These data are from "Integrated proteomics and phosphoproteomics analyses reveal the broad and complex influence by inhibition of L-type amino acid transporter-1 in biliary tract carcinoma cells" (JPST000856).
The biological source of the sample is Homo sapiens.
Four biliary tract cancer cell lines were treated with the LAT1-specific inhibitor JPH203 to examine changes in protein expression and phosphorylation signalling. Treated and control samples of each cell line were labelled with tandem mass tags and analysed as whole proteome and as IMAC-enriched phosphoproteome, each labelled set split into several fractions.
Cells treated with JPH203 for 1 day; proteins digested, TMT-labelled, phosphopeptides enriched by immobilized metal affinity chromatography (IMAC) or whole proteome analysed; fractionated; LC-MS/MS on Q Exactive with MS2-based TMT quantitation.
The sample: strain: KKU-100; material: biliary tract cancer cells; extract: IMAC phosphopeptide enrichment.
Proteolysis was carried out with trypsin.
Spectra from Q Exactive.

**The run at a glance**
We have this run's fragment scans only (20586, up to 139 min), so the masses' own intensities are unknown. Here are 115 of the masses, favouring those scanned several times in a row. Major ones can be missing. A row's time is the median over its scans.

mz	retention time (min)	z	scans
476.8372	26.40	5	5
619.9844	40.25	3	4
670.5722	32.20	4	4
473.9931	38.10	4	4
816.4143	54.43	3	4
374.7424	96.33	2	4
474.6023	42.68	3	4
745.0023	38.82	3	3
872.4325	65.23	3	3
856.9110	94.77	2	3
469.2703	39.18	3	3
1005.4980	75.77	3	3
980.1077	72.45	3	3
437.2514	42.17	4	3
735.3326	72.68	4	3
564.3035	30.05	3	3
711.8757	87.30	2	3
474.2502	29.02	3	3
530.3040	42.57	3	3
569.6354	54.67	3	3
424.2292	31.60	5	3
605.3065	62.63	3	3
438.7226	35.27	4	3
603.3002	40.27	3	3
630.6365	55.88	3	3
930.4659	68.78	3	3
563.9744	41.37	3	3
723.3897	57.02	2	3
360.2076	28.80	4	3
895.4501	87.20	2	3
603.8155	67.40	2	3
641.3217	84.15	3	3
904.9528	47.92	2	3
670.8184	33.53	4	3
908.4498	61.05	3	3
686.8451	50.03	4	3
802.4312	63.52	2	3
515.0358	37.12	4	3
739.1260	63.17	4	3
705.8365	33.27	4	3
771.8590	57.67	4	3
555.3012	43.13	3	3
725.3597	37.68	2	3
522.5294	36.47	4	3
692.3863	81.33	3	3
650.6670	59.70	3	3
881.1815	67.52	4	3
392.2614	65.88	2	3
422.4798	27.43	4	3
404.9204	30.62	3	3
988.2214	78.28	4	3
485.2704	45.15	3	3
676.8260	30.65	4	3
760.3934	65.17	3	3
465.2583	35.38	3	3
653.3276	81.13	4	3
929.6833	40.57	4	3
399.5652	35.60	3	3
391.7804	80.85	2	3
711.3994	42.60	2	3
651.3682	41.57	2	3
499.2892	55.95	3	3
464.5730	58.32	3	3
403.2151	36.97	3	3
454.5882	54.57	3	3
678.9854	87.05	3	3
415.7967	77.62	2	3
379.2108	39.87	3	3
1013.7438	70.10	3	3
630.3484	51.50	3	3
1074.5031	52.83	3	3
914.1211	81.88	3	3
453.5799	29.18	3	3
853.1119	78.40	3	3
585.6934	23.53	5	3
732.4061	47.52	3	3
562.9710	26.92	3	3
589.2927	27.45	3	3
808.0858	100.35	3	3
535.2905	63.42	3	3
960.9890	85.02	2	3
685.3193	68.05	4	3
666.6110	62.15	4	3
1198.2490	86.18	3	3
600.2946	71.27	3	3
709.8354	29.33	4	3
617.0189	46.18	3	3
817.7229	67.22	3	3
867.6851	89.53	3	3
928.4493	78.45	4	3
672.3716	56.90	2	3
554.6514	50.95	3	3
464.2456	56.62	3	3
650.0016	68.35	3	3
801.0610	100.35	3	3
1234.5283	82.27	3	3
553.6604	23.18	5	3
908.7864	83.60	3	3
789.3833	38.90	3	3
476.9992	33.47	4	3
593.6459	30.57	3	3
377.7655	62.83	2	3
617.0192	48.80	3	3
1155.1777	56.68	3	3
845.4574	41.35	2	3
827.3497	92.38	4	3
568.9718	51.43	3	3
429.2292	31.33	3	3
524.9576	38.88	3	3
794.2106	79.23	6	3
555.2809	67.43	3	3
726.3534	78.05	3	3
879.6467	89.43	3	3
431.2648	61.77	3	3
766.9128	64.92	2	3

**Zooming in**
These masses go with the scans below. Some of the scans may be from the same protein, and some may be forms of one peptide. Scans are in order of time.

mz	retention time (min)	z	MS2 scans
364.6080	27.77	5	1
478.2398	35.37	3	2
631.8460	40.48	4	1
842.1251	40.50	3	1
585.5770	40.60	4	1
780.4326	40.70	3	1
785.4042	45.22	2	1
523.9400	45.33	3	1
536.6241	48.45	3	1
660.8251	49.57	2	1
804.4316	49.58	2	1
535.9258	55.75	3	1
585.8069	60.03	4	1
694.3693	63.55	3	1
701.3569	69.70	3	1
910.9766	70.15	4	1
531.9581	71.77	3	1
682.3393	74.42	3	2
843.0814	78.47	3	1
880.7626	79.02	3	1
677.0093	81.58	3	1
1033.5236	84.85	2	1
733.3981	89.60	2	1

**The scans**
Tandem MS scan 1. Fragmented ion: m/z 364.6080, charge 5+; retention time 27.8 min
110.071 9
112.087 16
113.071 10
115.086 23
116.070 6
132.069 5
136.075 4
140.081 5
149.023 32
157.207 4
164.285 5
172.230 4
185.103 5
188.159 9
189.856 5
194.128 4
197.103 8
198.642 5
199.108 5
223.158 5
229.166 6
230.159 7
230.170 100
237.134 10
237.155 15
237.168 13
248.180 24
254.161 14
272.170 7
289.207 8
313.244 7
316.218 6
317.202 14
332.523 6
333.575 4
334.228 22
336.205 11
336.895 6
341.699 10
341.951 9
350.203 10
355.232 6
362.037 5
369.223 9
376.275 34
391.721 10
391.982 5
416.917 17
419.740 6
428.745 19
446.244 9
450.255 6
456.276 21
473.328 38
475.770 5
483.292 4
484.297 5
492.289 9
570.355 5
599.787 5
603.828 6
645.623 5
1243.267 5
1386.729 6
Marked peaks: y1+ +K[TMT6plex] = 376.28 | y2+ +P = 473.33 | y2++ = 237.17 | b1+ +[TMT6plex]-S = 317.20 | b2++ +R = 237.16 | b3+ +P = 570.36 | b4++ +E = 350.20 | y4-NH3++ = 355.23 | b2-NH3+ = 456.28 | b5-H3PO4++ = 391.72 | a1+ = 289.21 | R-NH3 immonium = 112.09 | whole tag = 230.17
Proposed peptide: [TMT6plex]-SRPET[Phospho]GRPRPK[TMT6plex] [0.99]

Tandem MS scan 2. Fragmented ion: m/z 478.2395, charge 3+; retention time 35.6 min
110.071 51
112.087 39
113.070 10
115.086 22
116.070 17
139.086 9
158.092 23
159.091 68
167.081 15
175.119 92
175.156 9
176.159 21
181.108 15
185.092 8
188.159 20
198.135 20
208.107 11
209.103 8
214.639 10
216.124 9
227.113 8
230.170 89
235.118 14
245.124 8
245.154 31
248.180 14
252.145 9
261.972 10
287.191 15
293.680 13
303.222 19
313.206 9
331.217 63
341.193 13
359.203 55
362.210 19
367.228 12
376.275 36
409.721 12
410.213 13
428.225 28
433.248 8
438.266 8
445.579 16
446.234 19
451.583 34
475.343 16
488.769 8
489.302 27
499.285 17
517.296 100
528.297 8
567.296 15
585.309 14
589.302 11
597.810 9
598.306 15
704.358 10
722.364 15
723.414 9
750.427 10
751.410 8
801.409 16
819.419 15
Marked peaks: y1+ +R = 175.12 | y3+ +PS = 359.20 | b1+ +[TMT6plex]-T = 331.22 | b2+ +W = 517.30 | b4+ +PH = 751.41 | y1-NH3+ = 158.09 | y2-NH3+ = 245.12 | y3-H2O+ = 341.19 | y4-H3PO4+ = 428.23 | y7-H3PO4++ = 409.72 | b2-H2O+ = 499.29 | b6-H3PO4++ = 488.77 | a1+ = 303.22 | a2+ = 489.30 | a4+ = 723.41 | parent-H3PO4+++ = 445.58 | internal PS-H2O = 167.08 | internal PS = 185.09 | internal PH = 235.12 | H immonium = 110.07 | R-NH3 immonium = 112.09 | W immonium = 159.09 | whole tag = 230.17
Proposed peptide: [TMT6plex]-TWPHRS[Phospho]PSR [0.99]

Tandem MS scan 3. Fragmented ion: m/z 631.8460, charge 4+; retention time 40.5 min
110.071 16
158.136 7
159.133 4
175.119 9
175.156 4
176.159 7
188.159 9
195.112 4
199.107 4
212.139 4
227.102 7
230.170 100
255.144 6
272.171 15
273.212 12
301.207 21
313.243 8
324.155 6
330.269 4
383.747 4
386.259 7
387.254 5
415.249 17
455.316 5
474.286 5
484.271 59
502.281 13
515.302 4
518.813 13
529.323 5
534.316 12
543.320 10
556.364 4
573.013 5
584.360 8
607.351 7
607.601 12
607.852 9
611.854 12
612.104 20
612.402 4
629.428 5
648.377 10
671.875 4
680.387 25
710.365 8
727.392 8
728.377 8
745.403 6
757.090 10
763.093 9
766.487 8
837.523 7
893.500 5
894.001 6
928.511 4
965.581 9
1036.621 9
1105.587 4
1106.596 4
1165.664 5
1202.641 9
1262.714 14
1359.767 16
Marked peaks: y1+ +R = 175.12 | y2+ +P = 272.17 | y3+ +K[TMT6plex] = 629.43 | y4+ +H = 766.49 | y4++ = 383.75 | y5+ +A = 837.52 | y7+ +GA = 965.58 | y8+ +A = 1036.62 | y8++ = 518.81 | y9+ +E = 1165.66 | y10+ +P = 1262.71 | y11+ +P = 1359.77 | y11++ = 680.39 | y12+++ +K[TMT6plex] = 573.01 | y14+++ +PE = 648.38 | b1+ +[TMT6plex]-A = 301.21 | b2+ +N = 415.25 | y2-NH3+ = 255.14 | y3-NH3+ = 612.40 | y11-NH3++ = 671.88 | b3-H3PO4+ = 484.27 | b5-H3PO4+ = 710.37 | b6-H3PO4++ = 534.32 | a1+ = 273.21 | a2+ = 387.25 | parent-H3PO4++++ = 607.35 | internal PP = 195.11 | internal PE-CO = 199.11 | internal PE = 227.10 | internal PPE = 324.16 | internal K[TMT6plex]P = 455.32 | internal PEK[TMT6plex] = 584.36 | H immonium = 110.07 | whole tag = 230.17 | parent-H3PO4++++ isotope = 607.60 | parent-H3PO4++++ 2nd isotope = 607.85
Proposed peptide: [TMT6plex]-ANS[Phospho]PEK[TMT6plex]PPEAGAAHK[TMT6plex]PR [0.99]

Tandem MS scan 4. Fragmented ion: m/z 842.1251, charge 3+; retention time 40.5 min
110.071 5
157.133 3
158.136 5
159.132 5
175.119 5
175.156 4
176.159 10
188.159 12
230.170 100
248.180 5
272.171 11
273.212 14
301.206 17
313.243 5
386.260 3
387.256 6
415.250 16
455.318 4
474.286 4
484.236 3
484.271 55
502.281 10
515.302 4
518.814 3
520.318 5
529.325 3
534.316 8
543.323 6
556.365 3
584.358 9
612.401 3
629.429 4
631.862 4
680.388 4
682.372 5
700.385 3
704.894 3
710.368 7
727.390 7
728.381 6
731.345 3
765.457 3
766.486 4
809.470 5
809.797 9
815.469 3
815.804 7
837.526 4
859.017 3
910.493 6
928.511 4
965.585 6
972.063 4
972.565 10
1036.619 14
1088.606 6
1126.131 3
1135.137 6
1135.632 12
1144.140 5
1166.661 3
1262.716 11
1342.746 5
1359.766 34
Same neutral mass as scan 3, in a different charge state and at about the same time. The peaks in common include that scan's y4+, y5+, y7+, y8+, y8++, y10+, y11+ and y11++.
Marked peaks: y1+ +R = 175.12 | y2+ +P = 272.17 | y3+ +K[TMT6plex] = 629.43 | y4+ +H = 766.49 | y5+ +A = 837.53 | y7+ +GA = 965.59 | y8+ +A = 1036.62 | y8++ = 518.81 | y10+ +PE = 1262.72 | y10++ = 631.86 | y11+ +P = 1359.77 | y11++ = 680.39 | y12++ +K[TMT6plex] = 859.02 | y14++ +PE = 972.06 | b1+ +[TMT6plex]-A = 301.21 | b2+ +N = 415.25 | y3-NH3+ = 612.40 | y11-NH3+ = 1342.75 | b3-H3PO4+ = 484.27 | b5-H3PO4+ = 710.37 | b6-H3PO4++ = 534.32 | a1+ = 273.21 | a2+ = 387.26 | parent-H3PO4+++ = 809.47 | internal K[TMT6plex]P = 455.32 | internal PEK[TMT6plex] = 584.36 | H immonium = 110.07 | whole tag = 230.17 | parent-H3PO4+++ isotope = 809.80 | y14++ isotope = 972.57
Proposed peptide: [TMT6plex]-ANS[Phospho]PEK[TMT6plex]PPEAGAAHK[TMT6plex]PR [0.99]

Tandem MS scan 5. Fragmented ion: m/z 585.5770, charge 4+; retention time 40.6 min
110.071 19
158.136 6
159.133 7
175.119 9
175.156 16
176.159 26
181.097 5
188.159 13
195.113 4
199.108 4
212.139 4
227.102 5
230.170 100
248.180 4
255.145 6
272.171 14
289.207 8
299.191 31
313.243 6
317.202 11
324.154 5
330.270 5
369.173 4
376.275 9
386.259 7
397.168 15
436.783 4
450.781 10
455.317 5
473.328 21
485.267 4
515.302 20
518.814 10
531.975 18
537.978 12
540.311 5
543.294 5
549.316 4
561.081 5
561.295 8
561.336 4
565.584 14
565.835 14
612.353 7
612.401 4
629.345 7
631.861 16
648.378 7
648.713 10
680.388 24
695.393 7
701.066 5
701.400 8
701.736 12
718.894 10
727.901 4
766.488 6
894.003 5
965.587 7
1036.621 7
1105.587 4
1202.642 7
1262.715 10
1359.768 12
Relative to scan 4, the neutral mass is about 185.07 Da lighter. Shared peaks include scan 4's y4+, y7+, y8+, y8++, y10+, y10++, y11+ and y11++.
Marked peaks: y1+ +R = 175.12 | y2+ +P = 272.17 | y4+ +HK[TMT6plex] = 766.49 | y7+ +GAA = 965.59 | y8+ +A = 1036.62 | y8++ = 518.81 | y10+ +PE = 1262.72 | y10++ = 631.86 | y11+ +P = 1359.77 | y11++ = 680.39 | y14+++ +PEK[TMT6plex] = 648.38 | b1+ +[TMT6plex]-S[Phospho] = 397.17 | y2-NH3+ = 255.15 | y3-NH3+ = 612.40 | a1+ = 369.17 | parent-H3PO4++++ = 561.08 | internal PPE = 324.15 | H immonium = 110.07 | whole tag = 230.17 | parent-H3PO4++++ isotope = 561.34 | y14+++ isotope = 648.71
Proposed peptide: [TMT6plex]-S[Phospho]PEK[TMT6plex]PPEAGAAHK[TMT6plex]PR [0.99]

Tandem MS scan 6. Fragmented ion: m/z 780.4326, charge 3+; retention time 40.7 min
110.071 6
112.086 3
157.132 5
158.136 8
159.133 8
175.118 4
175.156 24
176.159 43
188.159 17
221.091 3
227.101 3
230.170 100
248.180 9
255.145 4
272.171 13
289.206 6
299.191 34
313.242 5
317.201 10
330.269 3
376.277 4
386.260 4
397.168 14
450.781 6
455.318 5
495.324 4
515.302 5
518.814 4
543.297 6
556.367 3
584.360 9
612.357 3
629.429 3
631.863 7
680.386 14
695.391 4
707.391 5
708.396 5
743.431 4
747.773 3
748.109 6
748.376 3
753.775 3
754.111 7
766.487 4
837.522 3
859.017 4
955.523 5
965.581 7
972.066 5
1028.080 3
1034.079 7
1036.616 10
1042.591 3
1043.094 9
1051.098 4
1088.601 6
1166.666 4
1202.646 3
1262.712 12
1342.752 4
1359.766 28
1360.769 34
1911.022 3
The same neutral mass as scan 5, in a different charge state and at about the same time. The peaks in common include that scan's y4+, y7+, y8+, y8++, y10+, y10++, y11+ and y11++.
Marked peaks: y1+ +R = 175.12 | y2+ +P = 272.17 | y3+ +K[TMT6plex] = 629.43 | y4+ +H = 766.49 | y5+ +A = 837.52 | y7+ +GA = 965.58 | y8+ +A = 1036.62 | y8++ = 518.81 | y10+ +PE = 1262.71 | y10++ = 631.86 | y11+ +P = 1359.77 | y11++ = 680.39 | y12++ +K[TMT6plex] = 859.02 | y14++ +PE = 972.07 | b1+ +[TMT6plex]-S[Phospho] = 397.17 | y2-NH3+ = 255.15 | parent-H3PO4+++ = 747.77 | internal PEK[TMT6plex] = 584.36 | H immonium = 110.07 | R-NH3 immonium = 112.09 | whole tag = 230.17 | parent-H3PO4+++ isotope = 748.11 | y11+ isotope = 1360.77
Proposed peptide: [TMT6plex]-S[Phospho]PEK[TMT6plex]PPEAGAAHK[TMT6plex]PR [0.99]

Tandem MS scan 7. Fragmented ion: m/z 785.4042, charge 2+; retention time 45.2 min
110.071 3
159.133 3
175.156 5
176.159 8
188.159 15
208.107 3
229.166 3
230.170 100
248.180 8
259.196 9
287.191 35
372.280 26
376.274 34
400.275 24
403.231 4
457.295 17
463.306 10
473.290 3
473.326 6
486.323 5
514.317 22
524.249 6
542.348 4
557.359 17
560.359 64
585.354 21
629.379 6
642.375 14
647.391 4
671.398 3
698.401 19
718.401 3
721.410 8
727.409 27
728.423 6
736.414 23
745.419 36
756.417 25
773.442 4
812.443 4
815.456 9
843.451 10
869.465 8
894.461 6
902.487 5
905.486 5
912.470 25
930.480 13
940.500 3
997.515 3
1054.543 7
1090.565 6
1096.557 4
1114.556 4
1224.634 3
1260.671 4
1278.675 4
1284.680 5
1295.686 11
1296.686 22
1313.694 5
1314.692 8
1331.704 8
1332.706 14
Marked peaks: y1+ +K[TMT6plex] = 376.27 | y2+ +S = 463.31 | y3+ +P = 560.36 | b1+ +[TMT6plex]-G = 287.19 | b2+ +L = 400.28 | b3+ +G = 457.30 | b4+ +G = 514.32 | b5+ +A = 585.35 | b6+ +G = 642.38 | b8+ +GG = 756.42 | b9+ +S = 843.45 | y3-H2O+ = 542.35 | y4-H3PO4+ = 629.38 | b10-H3PO4+ = 912.47 | b12-H3PO4+ = 1096.56 | a1+ = 259.20 | a2+ = 372.28 | a4+ = 486.32 | a5+ = 557.36 | a8+ = 728.42 | a9+ = 815.46 | parent-H3PO4++ = 736.41 | whole tag = 230.17
Proposed peptide: [TMT6plex]-GLGGAGGGSS[Phospho]PSK[TMT6plex] [0.95]

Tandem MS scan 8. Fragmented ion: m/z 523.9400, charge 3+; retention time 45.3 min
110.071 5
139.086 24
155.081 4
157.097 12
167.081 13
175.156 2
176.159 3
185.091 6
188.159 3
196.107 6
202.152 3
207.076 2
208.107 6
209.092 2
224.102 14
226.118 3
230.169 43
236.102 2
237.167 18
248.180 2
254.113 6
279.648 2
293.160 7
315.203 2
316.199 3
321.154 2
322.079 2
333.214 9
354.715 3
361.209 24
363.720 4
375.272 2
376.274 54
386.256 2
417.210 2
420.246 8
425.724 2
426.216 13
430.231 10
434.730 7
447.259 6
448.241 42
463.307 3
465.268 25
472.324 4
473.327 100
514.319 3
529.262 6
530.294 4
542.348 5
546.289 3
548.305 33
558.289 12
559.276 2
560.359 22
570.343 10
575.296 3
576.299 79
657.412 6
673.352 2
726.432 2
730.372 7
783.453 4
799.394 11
The same neutral mass as scan 7, in a different charge state and at about the same time. Recurring here: scan 7's b4+, y1+, y2+ and y3+.
Marked peaks: y1+ +K[TMT6plex] = 376.27 | y2+ +S = 463.31 | y3+ +P = 560.36 | b4+ = 514.32 | y3-H2O+ = 542.35 | whole tag = 230.17
Proposed peptide: [TMT6plex]-GLGGAGGGSS[Phospho]PSK[TMT6plex] [0.70]; else [TMT6plex]-GLGGAGGGS[Phospho]SPSK[TMT6plex] [0.20]
Too few site-determining ions to place the modification firmly.

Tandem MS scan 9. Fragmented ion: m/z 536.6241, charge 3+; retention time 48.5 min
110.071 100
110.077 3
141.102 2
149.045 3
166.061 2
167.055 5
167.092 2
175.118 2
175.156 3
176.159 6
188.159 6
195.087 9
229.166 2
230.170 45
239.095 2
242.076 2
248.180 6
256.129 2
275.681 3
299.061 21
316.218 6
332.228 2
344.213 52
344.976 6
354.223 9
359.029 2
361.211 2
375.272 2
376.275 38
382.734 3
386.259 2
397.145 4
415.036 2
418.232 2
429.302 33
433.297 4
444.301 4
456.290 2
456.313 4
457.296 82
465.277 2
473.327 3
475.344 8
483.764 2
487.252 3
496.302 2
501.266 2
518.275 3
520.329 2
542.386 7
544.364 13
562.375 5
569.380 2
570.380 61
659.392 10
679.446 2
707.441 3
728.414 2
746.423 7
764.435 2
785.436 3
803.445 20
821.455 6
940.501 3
Marked peaks: y1+ +K[TMT6plex] = 376.28 | y2+ +V = 475.34 | b1+ +[TMT6plex]-N = 344.21 | b2+ +I = 457.30 | b3+ +I = 570.38 | b4+ +H = 707.44 | b4++ = 354.22 | b5++ +G = 382.73 | b7++ +SD = 483.76 | y3-H3PO4+ = 544.36 | y4-H3PO4+ = 659.39 | y5-H3PO4+ = 746.42 | y6-H3PO4+ = 803.45 | y7-H3PO4+ = 940.50 | b8-H3PO4++ = 518.28 | a1+ = 316.22 | a2+ = 429.30 | a3+ = 542.39 | a4+ = 679.45 | internal HG-CO = 167.09 | internal HG = 195.09 | internal HGSD = 397.15 | H immonium = 110.07 | whole tag = 230.17
Proposed peptide: [TMT6plex]-NIIHGSDS[Phospho]VK[TMT6plex] [0.70]; else [TMT6plex]-NIIHGS[Phospho]DSVK[TMT6plex] [0.25]
Too few site-determining ions to place the modification firmly.

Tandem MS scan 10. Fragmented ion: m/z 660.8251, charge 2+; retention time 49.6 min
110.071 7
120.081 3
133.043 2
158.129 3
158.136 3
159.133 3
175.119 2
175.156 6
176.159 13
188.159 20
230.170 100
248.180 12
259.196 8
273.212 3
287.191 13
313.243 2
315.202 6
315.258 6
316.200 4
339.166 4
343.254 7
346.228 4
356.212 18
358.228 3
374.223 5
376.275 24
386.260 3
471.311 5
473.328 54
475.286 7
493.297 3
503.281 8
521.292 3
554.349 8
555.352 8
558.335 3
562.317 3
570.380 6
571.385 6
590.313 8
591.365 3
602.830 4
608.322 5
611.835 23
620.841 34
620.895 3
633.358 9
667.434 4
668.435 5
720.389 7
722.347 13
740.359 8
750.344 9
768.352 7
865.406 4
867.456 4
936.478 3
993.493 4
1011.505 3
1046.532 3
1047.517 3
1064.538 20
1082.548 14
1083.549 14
Marked peaks: y1+ +K[TMT6plex] = 376.28 | y2+ +P = 473.33 | y3+ +C[Carbamidomethyl] = 633.36 | y4+ +S = 720.39 | y5+ +F = 867.46 | b1+ +[TMT6plex]-G = 287.19 | y6-H3PO4+ = 936.48 | b2-H3PO4+ = 356.21 | b3-H3PO4+ = 503.28 | b4-H3PO4+ = 590.31 | b5-H3PO4+ = 750.34 | a1+ = 259.20 | parent-H3PO4++ = 611.84 | F immonium = 120.08 | C(cam) immonium = 133.04 | whole tag = 230.17
Proposed peptide: [TMT6plex]-GS[Phospho]FSC[Carbamidomethyl]PK[TMT6plex] [0.90]; else [TMT6plex]-GSFS[Phospho]C[Carbamidomethyl]PK[TMT6plex] [0.05]
Too few site-determining ions to place the modification firmly.

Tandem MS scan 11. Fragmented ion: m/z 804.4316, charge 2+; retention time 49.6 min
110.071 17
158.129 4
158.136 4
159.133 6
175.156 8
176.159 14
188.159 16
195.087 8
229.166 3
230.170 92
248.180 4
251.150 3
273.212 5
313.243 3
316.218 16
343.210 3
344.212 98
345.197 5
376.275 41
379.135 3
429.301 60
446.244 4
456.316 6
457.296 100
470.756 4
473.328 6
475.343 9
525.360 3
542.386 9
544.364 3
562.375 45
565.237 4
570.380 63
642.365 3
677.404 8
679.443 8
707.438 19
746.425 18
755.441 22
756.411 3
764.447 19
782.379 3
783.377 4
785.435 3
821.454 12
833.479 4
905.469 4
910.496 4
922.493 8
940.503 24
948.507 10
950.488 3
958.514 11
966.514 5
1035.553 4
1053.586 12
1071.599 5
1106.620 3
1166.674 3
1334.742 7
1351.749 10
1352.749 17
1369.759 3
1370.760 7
Marked peaks: y1+ +K[TMT6plex] = 376.28 | y2+ +V = 475.34 | y3+ +S = 562.38 | y4+ +D = 677.40 | b1+ +[TMT6plex]-N = 344.21 | b2+ +I = 457.30 | b3+ +I = 570.38 | b4+ +H = 707.44 | y3-H2O+ = 544.36 | y5-H3PO4+ = 746.43 | y7-H3PO4+ = 940.50 | y7-H3PO4++ = 470.76 | y8-H3PO4+ = 1053.59 | y9-H3PO4+ = 1166.67 | b6-H3PO4+ = 833.48 | b7-H3PO4+ = 948.51 | a1+ = 316.22 | a2+ = 429.30 | a3+ = 542.39 | a4+ = 679.44 | parent-H3PO4++ = 755.44 | internal HG = 195.09 | internal IH = 251.15 | H immonium = 110.07 | whole tag = 230.17
Proposed peptide: [TMT6plex]-NIIHGS[Phospho]DSVK[TMT6plex] [0.99]

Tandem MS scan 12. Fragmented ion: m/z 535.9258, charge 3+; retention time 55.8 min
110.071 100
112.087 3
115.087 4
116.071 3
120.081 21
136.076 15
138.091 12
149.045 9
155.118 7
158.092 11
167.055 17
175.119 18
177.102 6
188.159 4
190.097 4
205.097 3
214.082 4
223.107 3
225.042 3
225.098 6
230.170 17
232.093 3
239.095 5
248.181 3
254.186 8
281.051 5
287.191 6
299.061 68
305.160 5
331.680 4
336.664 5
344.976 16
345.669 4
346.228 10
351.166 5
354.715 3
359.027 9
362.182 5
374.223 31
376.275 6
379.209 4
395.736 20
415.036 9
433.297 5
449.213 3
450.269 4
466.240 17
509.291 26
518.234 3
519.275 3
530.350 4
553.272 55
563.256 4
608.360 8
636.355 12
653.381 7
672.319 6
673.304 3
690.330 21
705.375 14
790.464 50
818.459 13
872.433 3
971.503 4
Marked peaks: y1+ +R = 175.12 | y3+ +GF = 379.21 | y4+ +S = 466.24 | y5+ +S = 553.27 | y6+ +H = 690.33 | y6++ = 345.67 | b1+ +[TMT6plex]-G = 287.19 | b2+ +S = 374.22 | b4+ +YV = 636.36 | y1-NH3+ = 158.09 | y2-NH3+ = 305.16 | y3-NH3+ = 362.18 | y4-NH3+ = 449.21 | y6-H2O+ = 672.32 | y6-NH3+ = 673.30 | y6-H2O++ = 336.66 | y8-H3PO4+ = 872.43 | y9-H3PO4+ = 971.50 | b3-H2O+ = 519.28 | b5-H3PO4+ = 705.38 | b6-H3PO4+ = 818.46 | a2+ = 346.23 | a3+ = 509.29 | a4+ = 608.36 | internal GF-CO = 177.10 | internal GF = 205.10 | internal SSG-H2O = 214.08 | internal HS = 225.10 | internal SSG = 232.09 | H immonium = 110.07 | R-NH3 immonium = 112.09 | F immonium = 120.08 | Y immonium = 136.08 | whole tag = 230.17
Proposed peptide: [TMT6plex]-GSYVS[Phospho]IHSSGFR [0.99]

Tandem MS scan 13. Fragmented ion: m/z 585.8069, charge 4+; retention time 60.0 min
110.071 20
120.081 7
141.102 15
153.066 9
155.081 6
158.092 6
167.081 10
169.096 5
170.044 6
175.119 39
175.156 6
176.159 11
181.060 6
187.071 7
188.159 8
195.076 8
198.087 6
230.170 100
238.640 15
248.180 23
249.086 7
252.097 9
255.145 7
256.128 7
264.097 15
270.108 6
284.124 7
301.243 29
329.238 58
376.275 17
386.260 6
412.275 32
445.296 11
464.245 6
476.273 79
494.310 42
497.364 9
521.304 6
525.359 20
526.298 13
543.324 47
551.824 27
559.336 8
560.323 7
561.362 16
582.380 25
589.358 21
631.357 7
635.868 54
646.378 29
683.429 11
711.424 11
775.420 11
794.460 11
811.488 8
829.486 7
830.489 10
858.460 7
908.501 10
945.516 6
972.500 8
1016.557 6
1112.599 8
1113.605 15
Marked peaks: y1+ +R = 175.12 | y5+ = 543.32 | y7++ +SK[TMT6plex] = 494.31 | y8++ +D = 551.82 | y10++ +PA = 635.87 | b1+ +[TMT6plex]-V = 329.24 | b2+ +M[Oxidation] = 476.27 | b3+ +L = 589.36 | b4+ +G = 646.38 | b5+ +E = 775.42 | y1-NH3+ = 158.09 | y5-NH3+ = 526.30 | b2-CH4SO+ = 412.28 | b3-CH4SO+ = 525.36 | b4-CH4SO+ = 582.38 | b5-CH4SO+ = 711.42 | b6-H3PO4+ = 858.46 | b7-H3PO4+ = 972.50 | a1+ = 301.24 | a3+ = 561.36 | internal PA-CO = 141.10 | internal PG = 155.08 | internal PA = 169.10 | internal GE = 187.07 | internal PGT = 256.13 | internal PAD = 284.12 | internal SK[TMT6plex] = 445.30 | internal DSK[TMT6plex] = 560.32 | internal ADSK[TMT6plex] = 631.36 | whole tag = 230.17
Proposed peptide: [TMT6plex]-VM[Oxidation]LGET[Phospho]NPADSK[TMT6plex]PGTIR [0.99]

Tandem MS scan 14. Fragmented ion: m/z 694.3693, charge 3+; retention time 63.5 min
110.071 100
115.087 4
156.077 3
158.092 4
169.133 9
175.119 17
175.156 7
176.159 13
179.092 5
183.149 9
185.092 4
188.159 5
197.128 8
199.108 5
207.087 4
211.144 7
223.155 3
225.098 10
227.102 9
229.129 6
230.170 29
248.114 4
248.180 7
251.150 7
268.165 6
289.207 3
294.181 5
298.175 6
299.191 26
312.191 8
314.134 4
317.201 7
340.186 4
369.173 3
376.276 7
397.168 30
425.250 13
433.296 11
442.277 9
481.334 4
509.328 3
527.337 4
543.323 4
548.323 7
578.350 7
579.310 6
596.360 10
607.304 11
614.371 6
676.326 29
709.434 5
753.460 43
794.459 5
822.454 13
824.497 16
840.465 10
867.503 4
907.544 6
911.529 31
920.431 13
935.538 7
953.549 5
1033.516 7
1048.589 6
Marked peaks: y1+ +R = 175.12 | y4+ +PVA = 442.28 | y5+ +T = 543.32 | y7+ +PL = 753.46 | y8+ +A = 824.50 | y9+ +S = 911.53 | y10+ +H = 1048.59 | b1+ +[TMT6plex]-S[Phospho] = 397.17 | b3+ +PI = 607.30 | b6+ +SPE = 920.43 | b7+ +L = 1033.52 | y1-NH3+ = 158.09 | y2-NH3+ = 229.13 | y4-NH3+ = 425.25 | b3-H3PO4+ = 509.33 | b4-H3PO4+ = 596.36 | b4-H2O+ = 676.33 | b6-H3PO4+ = 822.45 | b7-H3PO4+ = 935.54 | a1+ = 369.17 | a3+ = 579.31 | internal PV-CO = 169.13 | internal PI-CO = 183.15 | internal SP = 185.09 | internal PV = 197.13 | internal TP = 199.11 | internal HS-H2O = 207.09 | internal PI = 211.14 | internal LH-CO = 223.16 | internal HS = 225.10 | internal PE = 227.10 | internal LH = 251.15 | internal PVA = 268.17 | internal PLT-H2O = 294.18 | internal PIS = 298.18 | internal PLT = 312.19 | internal SPE = 314.13 | internal PEL = 340.19 | H immonium = 110.07 | whole tag = 230.17
Proposed peptide: [TMT6plex]-S[Phospho]PISPELHSAPLTPVAR [0.98]

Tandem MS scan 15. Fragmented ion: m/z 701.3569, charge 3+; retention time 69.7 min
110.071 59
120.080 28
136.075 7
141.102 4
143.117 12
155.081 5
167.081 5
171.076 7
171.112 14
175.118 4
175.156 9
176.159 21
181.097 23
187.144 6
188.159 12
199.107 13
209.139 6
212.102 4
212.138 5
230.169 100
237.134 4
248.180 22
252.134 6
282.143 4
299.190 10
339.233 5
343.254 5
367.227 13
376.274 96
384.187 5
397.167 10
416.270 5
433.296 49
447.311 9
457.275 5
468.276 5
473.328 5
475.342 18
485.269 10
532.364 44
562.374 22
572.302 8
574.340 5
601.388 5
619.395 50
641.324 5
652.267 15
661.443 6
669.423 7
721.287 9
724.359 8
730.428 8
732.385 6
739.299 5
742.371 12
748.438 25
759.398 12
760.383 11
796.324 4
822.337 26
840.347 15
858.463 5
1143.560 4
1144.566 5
Marked peaks: y1+ +K[TMT6plex] = 376.27 | y2+ +V = 475.34 | y3+ +S = 562.37 | y4+ +G = 619.40 | y5+ +E = 748.44 | b1+ +[TMT6plex]-S[Phospho] = 397.17 | y4-H2O+ = 601.39 | y5-H2O+ = 730.43 | b2-H3PO4+ = 485.27 | b3-H3PO4+ = 572.30 | b3-H2O+ = 652.27 | b4-H2O+ = 739.30 | b5-H3PO4+ = 760.38 | b5-H2O+ = 840.35 | b10-H3PO4+ = 1143.56 | internal PTAGG = 384.19 | whole tag = 230.17 | b10-H3PO4+ isotope = 1144.57
Proposed peptide: [TMT6plex]-S[Phospho]WSSTPTAGGIEGSVK[TMT6plex] [0.98]

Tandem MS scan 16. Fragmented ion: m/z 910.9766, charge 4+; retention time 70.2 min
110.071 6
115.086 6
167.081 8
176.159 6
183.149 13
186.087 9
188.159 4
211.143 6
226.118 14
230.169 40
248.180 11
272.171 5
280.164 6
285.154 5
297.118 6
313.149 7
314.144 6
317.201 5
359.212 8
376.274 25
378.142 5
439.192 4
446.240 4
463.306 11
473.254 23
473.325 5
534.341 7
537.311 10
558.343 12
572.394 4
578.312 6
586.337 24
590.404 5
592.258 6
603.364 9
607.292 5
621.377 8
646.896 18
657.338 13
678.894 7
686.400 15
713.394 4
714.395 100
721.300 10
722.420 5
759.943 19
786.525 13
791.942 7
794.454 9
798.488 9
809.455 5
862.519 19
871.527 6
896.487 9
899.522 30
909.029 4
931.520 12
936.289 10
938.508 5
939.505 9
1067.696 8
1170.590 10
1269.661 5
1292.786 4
Marked peaks: y1+ +K[TMT6plex] = 376.27 | y9++ = 678.89 | y11++ +PE = 791.94 | b1+ +[TMT6plex]-E = 359.21 | b2+ +N = 473.25 | b3+ +L = 586.34 | b4+ +Q = 714.40 | b6+ +PQ = 939.51 | b9+ +SSG = 1170.59 | b10+ +V = 1269.66 | y3-CH4SO+ = 572.39 | y5-CH4SO+ = 798.49 | y9-CH4SO+ = 1292.79 | y9-CH4SO++ = 646.90 | y11-CH4SO++ = 759.94 | y14-H3PO4++ = 931.52 | a3+ = 558.34 | a4+ = 686.40 | internal GVQ = 285.15 | internal PQS = 313.15 | internal QGQ = 314.14 | internal PIS[Phospho] = 378.14 | whole tag = 230.17
Proposed peptide: [TMT6plex]-ENLQPQSSGVQGQVPIS[Phospho]PEPLQRPEM[Oxidation]LK[TMT6plex] [0.90]

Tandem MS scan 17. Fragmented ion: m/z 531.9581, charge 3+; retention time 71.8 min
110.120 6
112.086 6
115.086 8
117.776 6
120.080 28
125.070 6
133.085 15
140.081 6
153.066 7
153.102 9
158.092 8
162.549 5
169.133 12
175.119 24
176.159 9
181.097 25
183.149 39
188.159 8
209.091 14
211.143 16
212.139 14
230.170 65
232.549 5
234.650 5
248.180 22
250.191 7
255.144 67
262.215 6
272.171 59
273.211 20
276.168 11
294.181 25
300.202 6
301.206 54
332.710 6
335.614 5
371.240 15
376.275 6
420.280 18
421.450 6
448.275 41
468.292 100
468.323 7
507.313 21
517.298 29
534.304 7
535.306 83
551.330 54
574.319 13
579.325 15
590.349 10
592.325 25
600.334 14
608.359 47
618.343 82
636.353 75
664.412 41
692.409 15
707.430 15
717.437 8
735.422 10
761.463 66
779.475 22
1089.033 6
Marked peaks: y1+ +R = 175.12 | y2+ +P = 272.17 | y3+ +V = 371.24 | y4+ +P = 468.29 | y4++ = 234.65 | b1+ +[TMT6plex]-A = 301.21 | b2+ +F = 448.28 | b3+ +S = 535.31 | b4+ +T = 636.35 | b5+ +V = 735.42 | y1-NH3+ = 158.09 | y2-NH3+ = 255.14 | y5-H3PO4+ = 551.33 | y5-H3PO4++ = 276.17 | y6-H3PO4+ = 664.41 | y6-H3PO4++ = 332.71 | y7-H3PO4+ = 761.46 | b3-H2O+ = 517.30 | b4-H2O+ = 618.34 | a1+ = 273.21 | a2+ = 420.28 | a3+ = 507.31 | a4+ = 608.36 | a5+ = 707.43 | internal PL-CO = 183.15 | internal PL = 211.14 | internal PVP = 294.18 | R-NH3 immonium = 112.09 | F immonium = 120.08 | whole tag = 230.17
Proposed peptide: [TMT6plex]-AFSTVPLT[Phospho]PVPR [0.99]

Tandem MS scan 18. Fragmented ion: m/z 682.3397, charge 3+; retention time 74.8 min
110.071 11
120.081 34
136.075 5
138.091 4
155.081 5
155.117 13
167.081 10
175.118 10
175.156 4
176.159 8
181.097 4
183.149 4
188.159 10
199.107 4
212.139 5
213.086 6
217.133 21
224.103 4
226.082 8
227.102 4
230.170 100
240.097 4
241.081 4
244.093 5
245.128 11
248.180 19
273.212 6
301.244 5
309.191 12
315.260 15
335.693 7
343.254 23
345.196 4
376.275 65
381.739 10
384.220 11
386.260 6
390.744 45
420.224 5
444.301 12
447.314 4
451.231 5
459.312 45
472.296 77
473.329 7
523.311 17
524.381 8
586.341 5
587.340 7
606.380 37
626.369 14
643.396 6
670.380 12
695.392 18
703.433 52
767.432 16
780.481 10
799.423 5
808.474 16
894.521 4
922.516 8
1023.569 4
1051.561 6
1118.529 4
Marked peaks: y1+ +K[TMT6plex] = 376.28 | y2+ +M[Oxidation] = 523.31 | y3+ +F = 670.38 | y3++ = 335.69 | y4+ +P = 767.43 | y4++ = 384.22 | b1+ +[TMT6plex]-I = 343.25 | b2+ +E = 472.30 | b4+ +PG = 626.37 | y2-CH4SO+ = 459.31 | y3-CH4SO+ = 606.38 | y4-CH4SO+ = 703.43 | b5-H3PO4+ = 695.39 | b6-H3PO4+ = 808.47 | b7-H3PO4+ = 922.52 | b8-H3PO4+ = 1051.56 | a1+ = 315.26 | a2+ = 444.30 | F immonium = 120.08 | whole tag = 230.17
Proposed peptide: [TMT6plex]-IEPGS[Phospho]LNEEPFM[Oxidation]K[TMT6plex] [0.99]

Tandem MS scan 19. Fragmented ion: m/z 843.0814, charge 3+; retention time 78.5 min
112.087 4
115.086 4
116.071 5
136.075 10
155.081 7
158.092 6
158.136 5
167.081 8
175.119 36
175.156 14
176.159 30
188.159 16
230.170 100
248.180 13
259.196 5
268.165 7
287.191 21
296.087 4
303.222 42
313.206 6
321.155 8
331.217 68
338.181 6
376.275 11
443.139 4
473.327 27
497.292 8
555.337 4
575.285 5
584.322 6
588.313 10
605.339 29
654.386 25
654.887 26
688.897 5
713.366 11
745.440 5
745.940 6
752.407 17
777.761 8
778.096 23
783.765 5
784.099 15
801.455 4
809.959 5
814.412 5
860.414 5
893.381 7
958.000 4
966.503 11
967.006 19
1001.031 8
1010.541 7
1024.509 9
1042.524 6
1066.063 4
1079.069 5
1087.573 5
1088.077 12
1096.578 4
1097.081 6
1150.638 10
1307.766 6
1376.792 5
Marked peaks: y1+ +R = 175.12 | y2+ +Y = 338.18 | y5+ +PGL = 605.34 | y6+ +F = 752.41 | y7++ +K[TMT6plex] = 555.34 | y9+ +PT = 1307.77 | y9++ = 654.39 | b1+ +[TMT6plex]-T = 331.22 | y1-NH3+ = 158.09 | y2-NH3+ = 321.16 | y5-NH3+ = 588.31 | y10-H3PO4+ = 1376.79 | y10-H3PO4++ = 688.90 | y11-H3PO4++ = 745.44 | y12-H3PO4++ = 809.96 | b3-H3PO4+ = 497.29 | b4-H3PO4+ = 584.32 | b5-H3PO4+ = 713.37 | a1+ = 303.22 | internal PG = 155.08 | internal PGL = 268.17 | R-NH3 immonium = 112.09 | Y immonium = 136.08 | whole tag = 230.17 | y9++ isotope = 654.89 | y11-H3PO4++ isotope = 745.94
Proposed peptide: [TMT6plex]-TPS[Phospho]SEEIS[Phospho]PTK[TMT6plex]FPGLYR [0.60]; else [TMT6plex]-TPSS[Phospho]EEIS[Phospho]PTK[TMT6plex]FPGLYR [0.35]
Too few site-determining ions to place the modification firmly.

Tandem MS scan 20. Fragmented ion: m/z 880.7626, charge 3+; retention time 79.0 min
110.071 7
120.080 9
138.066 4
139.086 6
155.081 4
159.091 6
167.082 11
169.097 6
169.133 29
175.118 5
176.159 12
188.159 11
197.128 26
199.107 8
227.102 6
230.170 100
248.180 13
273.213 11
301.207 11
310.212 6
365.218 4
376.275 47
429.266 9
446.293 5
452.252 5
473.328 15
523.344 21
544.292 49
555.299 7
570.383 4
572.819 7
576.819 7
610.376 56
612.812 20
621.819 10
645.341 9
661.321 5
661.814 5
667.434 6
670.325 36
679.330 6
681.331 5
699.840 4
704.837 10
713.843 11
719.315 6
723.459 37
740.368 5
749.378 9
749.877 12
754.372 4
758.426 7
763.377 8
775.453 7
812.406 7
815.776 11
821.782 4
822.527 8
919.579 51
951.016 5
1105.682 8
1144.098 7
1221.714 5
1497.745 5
Marked peaks: y1+ +K[TMT6plex] = 376.28 | y2+ +F = 523.34 | y3+ +S = 610.38 | y4+ +I = 723.46 | y5+ +V = 822.53 | y6+ +P = 919.58 | y8+ +SV = 1105.68 | b1+ +[TMT6plex]-A = 301.21 | b2+ +Q = 429.27 | b3+ +D = 544.29 | b4+ +T = 645.34 | b5+ +I = 758.43 | b11-H3PO4++ = 719.32 | a1+ = 273.21 | internal PVI = 310.21 | F immonium = 120.08 | whole tag = 230.17
Proposed peptide: [TMT6plex]-AQDTIS[Phospho]RGS[Phospho]DDSVPVISFK[TMT6plex] [0.45]; else [TMT6plex]-AQDTIS[Phospho]RGSDDS[Phospho]VPVISFK[TMT6plex] [0.30]; else [TMT6plex]-AQDTISRGS[Phospho]DDS[Phospho]VPVISFK[TMT6plex] [0.20]
Too few site-determining ions to place the modification firmly.

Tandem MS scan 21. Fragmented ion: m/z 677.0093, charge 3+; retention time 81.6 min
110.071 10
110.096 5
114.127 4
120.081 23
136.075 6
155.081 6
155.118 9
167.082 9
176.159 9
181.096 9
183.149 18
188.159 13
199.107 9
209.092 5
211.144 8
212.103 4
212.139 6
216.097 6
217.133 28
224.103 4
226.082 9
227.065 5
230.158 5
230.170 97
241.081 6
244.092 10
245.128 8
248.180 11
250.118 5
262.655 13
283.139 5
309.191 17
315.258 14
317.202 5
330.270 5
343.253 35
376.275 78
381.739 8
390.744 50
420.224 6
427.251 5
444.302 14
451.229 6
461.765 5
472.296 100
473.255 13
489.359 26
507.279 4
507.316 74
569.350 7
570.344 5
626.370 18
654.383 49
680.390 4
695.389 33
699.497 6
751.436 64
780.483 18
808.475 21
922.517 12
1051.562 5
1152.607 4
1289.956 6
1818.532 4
Relative to scan 18, this peptide measures about 15.99 Da lighter. Shared peaks include that scan's b1+, b2+, b4+ and y1+. Moved by the same mass: that scan's y2+ to 507.32, y3+ to 654.38, y4+ to 751.44.
Marked peaks: y1+ +K[TMT6plex] = 376.28 | y2+ +M = 507.32 | y3+ +F = 654.38 | y4+ +P = 751.44 | b1+ +[TMT6plex]-I = 343.25 | b2+ +E = 472.30 | b3+ +P = 569.35 | b4+ +G = 626.37 | b5-H3PO4+ = 695.39 | b6-H3PO4+ = 808.48 | b7-H3PO4+ = 922.52 | b8-H3PO4+ = 1051.56 | a1+ = 315.26 | a2+ = 444.30 | internal PG = 155.08 | internal NE-CO = 216.10 | internal PF-CO = 217.13 | internal NE-H2O = 226.08 | internal NE = 244.09 | internal PF = 245.13 | F immonium = 120.08 | whole tag = 230.17
Proposed peptide: [TMT6plex]-IEPGS[Phospho]LNEEPFMK[TMT6plex] [0.99]

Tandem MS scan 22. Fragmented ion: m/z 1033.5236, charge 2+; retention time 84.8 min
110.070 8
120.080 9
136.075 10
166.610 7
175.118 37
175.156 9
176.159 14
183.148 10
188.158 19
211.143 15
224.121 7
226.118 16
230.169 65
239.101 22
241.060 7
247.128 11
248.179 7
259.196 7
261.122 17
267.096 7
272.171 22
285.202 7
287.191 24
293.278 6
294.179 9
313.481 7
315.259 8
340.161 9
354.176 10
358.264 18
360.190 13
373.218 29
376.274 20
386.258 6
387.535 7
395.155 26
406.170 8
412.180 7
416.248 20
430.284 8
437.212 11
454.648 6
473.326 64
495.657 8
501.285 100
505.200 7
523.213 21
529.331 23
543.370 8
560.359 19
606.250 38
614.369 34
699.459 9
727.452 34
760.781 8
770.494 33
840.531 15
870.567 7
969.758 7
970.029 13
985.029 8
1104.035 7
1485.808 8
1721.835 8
Marked peaks: y1+ +R = 175.12 | y3+ +PT = 373.22 | b1+ +[TMT6plex]-G = 287.19 | b2+ +V = 386.26 | b3+ +D = 501.29 | b4+ +L = 614.37 | b5+ +L = 727.45 | b6+ +L = 840.53 | a1+ = 259.20 | a2+ = 358.26 | a5+ = 699.46 | whole tag = 230.17
Proposed peptide: [TMT6plex]-GVDLLLEGVQGESS[Phospho]PTR [0.80]; else [TMT6plex]-GVDLLLEGVQGES[Phospho]SPTR [0.15]
Too few site-determining ions to place the modification firmly.

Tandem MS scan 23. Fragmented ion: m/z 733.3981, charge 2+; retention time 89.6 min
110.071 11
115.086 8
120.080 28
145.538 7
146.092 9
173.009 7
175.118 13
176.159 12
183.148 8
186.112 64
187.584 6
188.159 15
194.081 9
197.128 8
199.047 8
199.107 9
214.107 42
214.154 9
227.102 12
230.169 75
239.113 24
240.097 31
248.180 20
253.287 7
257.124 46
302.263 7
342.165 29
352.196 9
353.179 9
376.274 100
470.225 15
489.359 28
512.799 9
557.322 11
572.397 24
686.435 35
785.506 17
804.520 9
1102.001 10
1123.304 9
Marked peaks: y1+ +K[TMT6plex] = 376.27 | y2+ +L = 489.36 | b3+ +[Acetyl]-LEG = 342.17 | whole tag = 230.17
Proposed peptide: [Acetyl]-LEGNYQVMLK[TMT6plex] [0.30]

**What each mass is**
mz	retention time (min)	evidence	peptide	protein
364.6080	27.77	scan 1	[TMT6plex]-SRPET[Phospho]GRPRPK[TMT6plex]	RPS10 (or a close relative)
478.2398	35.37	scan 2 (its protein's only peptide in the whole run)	[TMT6plex]-TWPHRS[Phospho]PSR	SPATA20 (rests on one peptide)
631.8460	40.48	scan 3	[TMT6plex]-ANS[Phospho]PEK[TMT6plex]PPEAGAAHK[TMT6plex]PR	LRWD1
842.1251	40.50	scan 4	[TMT6plex]-ANS[Phospho]PEK[TMT6plex]PPEAGAAHK[TMT6plex]PR	LRWD1
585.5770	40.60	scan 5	[TMT6plex]-S[Phospho]PEK[TMT6plex]PPEAGAAHK[TMT6plex]PR	LRWD1
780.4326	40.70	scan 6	[TMT6plex]-S[Phospho]PEK[TMT6plex]PPEAGAAHK[TMT6plex]PR	LRWD1
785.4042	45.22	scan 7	[TMT6plex]-GLGGAGGGSS[Phospho]PSK[TMT6plex]	SZT2
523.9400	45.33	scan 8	[TMT6plex]-GLGGAGGGSS[Phospho]PSK[TMT6plex] (site uncertain)	SZT2
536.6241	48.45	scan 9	[TMT6plex]-NIIHGSDS[Phospho]VK[TMT6plex] (site uncertain)	NME2P1 (or a close relative)
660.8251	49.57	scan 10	[TMT6plex]-GS[Phospho]FSC[Carbamidomethyl]PK[TMT6plex] (site uncertain)	SZT2
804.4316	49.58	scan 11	[TMT6plex]-NIIHGS[Phospho]DSVK[TMT6plex]	NME2P1 (or a close relative)
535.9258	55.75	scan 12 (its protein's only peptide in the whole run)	[TMT6plex]-GSYVS[Phospho]IHSSGFR	DDX39B (or a close relative) (rests on one peptide)
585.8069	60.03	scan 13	[TMT6plex]-VM[Oxidation]LGET[Phospho]NPADSK[TMT6plex]PGTIR	NME2P1 (or a close relative)
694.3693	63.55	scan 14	[TMT6plex]-S[Phospho]PISPELHSAPLTPVAR	KANSL1
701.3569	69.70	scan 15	[TMT6plex]-S[Phospho]WSSTPTAGGIEGSVK[TMT6plex]	CLIP4
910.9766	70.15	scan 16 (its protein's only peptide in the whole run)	[TMT6plex]-ENLQPQSSGVQGQVPIS[Phospho]PEPLQRPEM[Oxidation]LK[TMT6plex]	CUEDC2 (rests on one peptide)
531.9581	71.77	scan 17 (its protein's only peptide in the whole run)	[TMT6plex]-AFSTVPLT[Phospho]PVPR	CIZ1 (rests on one peptide)
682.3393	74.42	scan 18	[TMT6plex]-IEPGS[Phospho]LNEEPFM[Oxidation]K[TMT6plex]	RPS6KC1
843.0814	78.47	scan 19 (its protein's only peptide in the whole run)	[TMT6plex]-TPS[Phospho]SEEIS[Phospho]PTK[TMT6plex]FPGLYR (site uncertain)	RALBP1 (rests on one peptide)
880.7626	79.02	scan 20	[TMT6plex]-AQDTIS[Phospho]RGS[Phospho]DDSVPVISFK[TMT6plex] (site uncertain)	RPS6KC1
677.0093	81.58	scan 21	[TMT6plex]-IEPGS[Phospho]LNEEPFMK[TMT6plex]	RPS6KC1
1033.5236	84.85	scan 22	[TMT6plex]-GVDLLLEGVQGESS[Phospho]PTR (site uncertain)	RPS6KC1
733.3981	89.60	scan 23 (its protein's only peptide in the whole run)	[Acetyl]-LEGNYQVMLK[TMT6plex] (only a guess)	ELAPOR2, if the peptide is right (rests on one peptide)

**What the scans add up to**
- Scans 3, 4, 5 and 6: 2 peptides of Leucine-rich repeat and WD repeat-containing protein 1 (LRWD1, Q9UFC0). These scans cover residues 210-226 of its 647 residues.
- Scans 7, 8 and 10: 2 peptides of KICSTOR complex protein SZT2 (SZT2, Q5T011). These scans cover residues 710-722 and 2958-2964 of its 3432 residues.
- Scans 9, 11 and 13: 2 peptides of Putative nucleoside diphosphate kinase (NME2P1, O60361). These scans cover residues 74-90 and 100-109 of its 137 residues. Each could also come from a close relative.
- Scans 18, 20, 21 and 22: 3 peptides of Ribosomal protein S6 kinase delta-1 (RPS6KC1, Q96S38). These scans cover residues 269-285, 524-536 and 656-674 of its 1066 residues.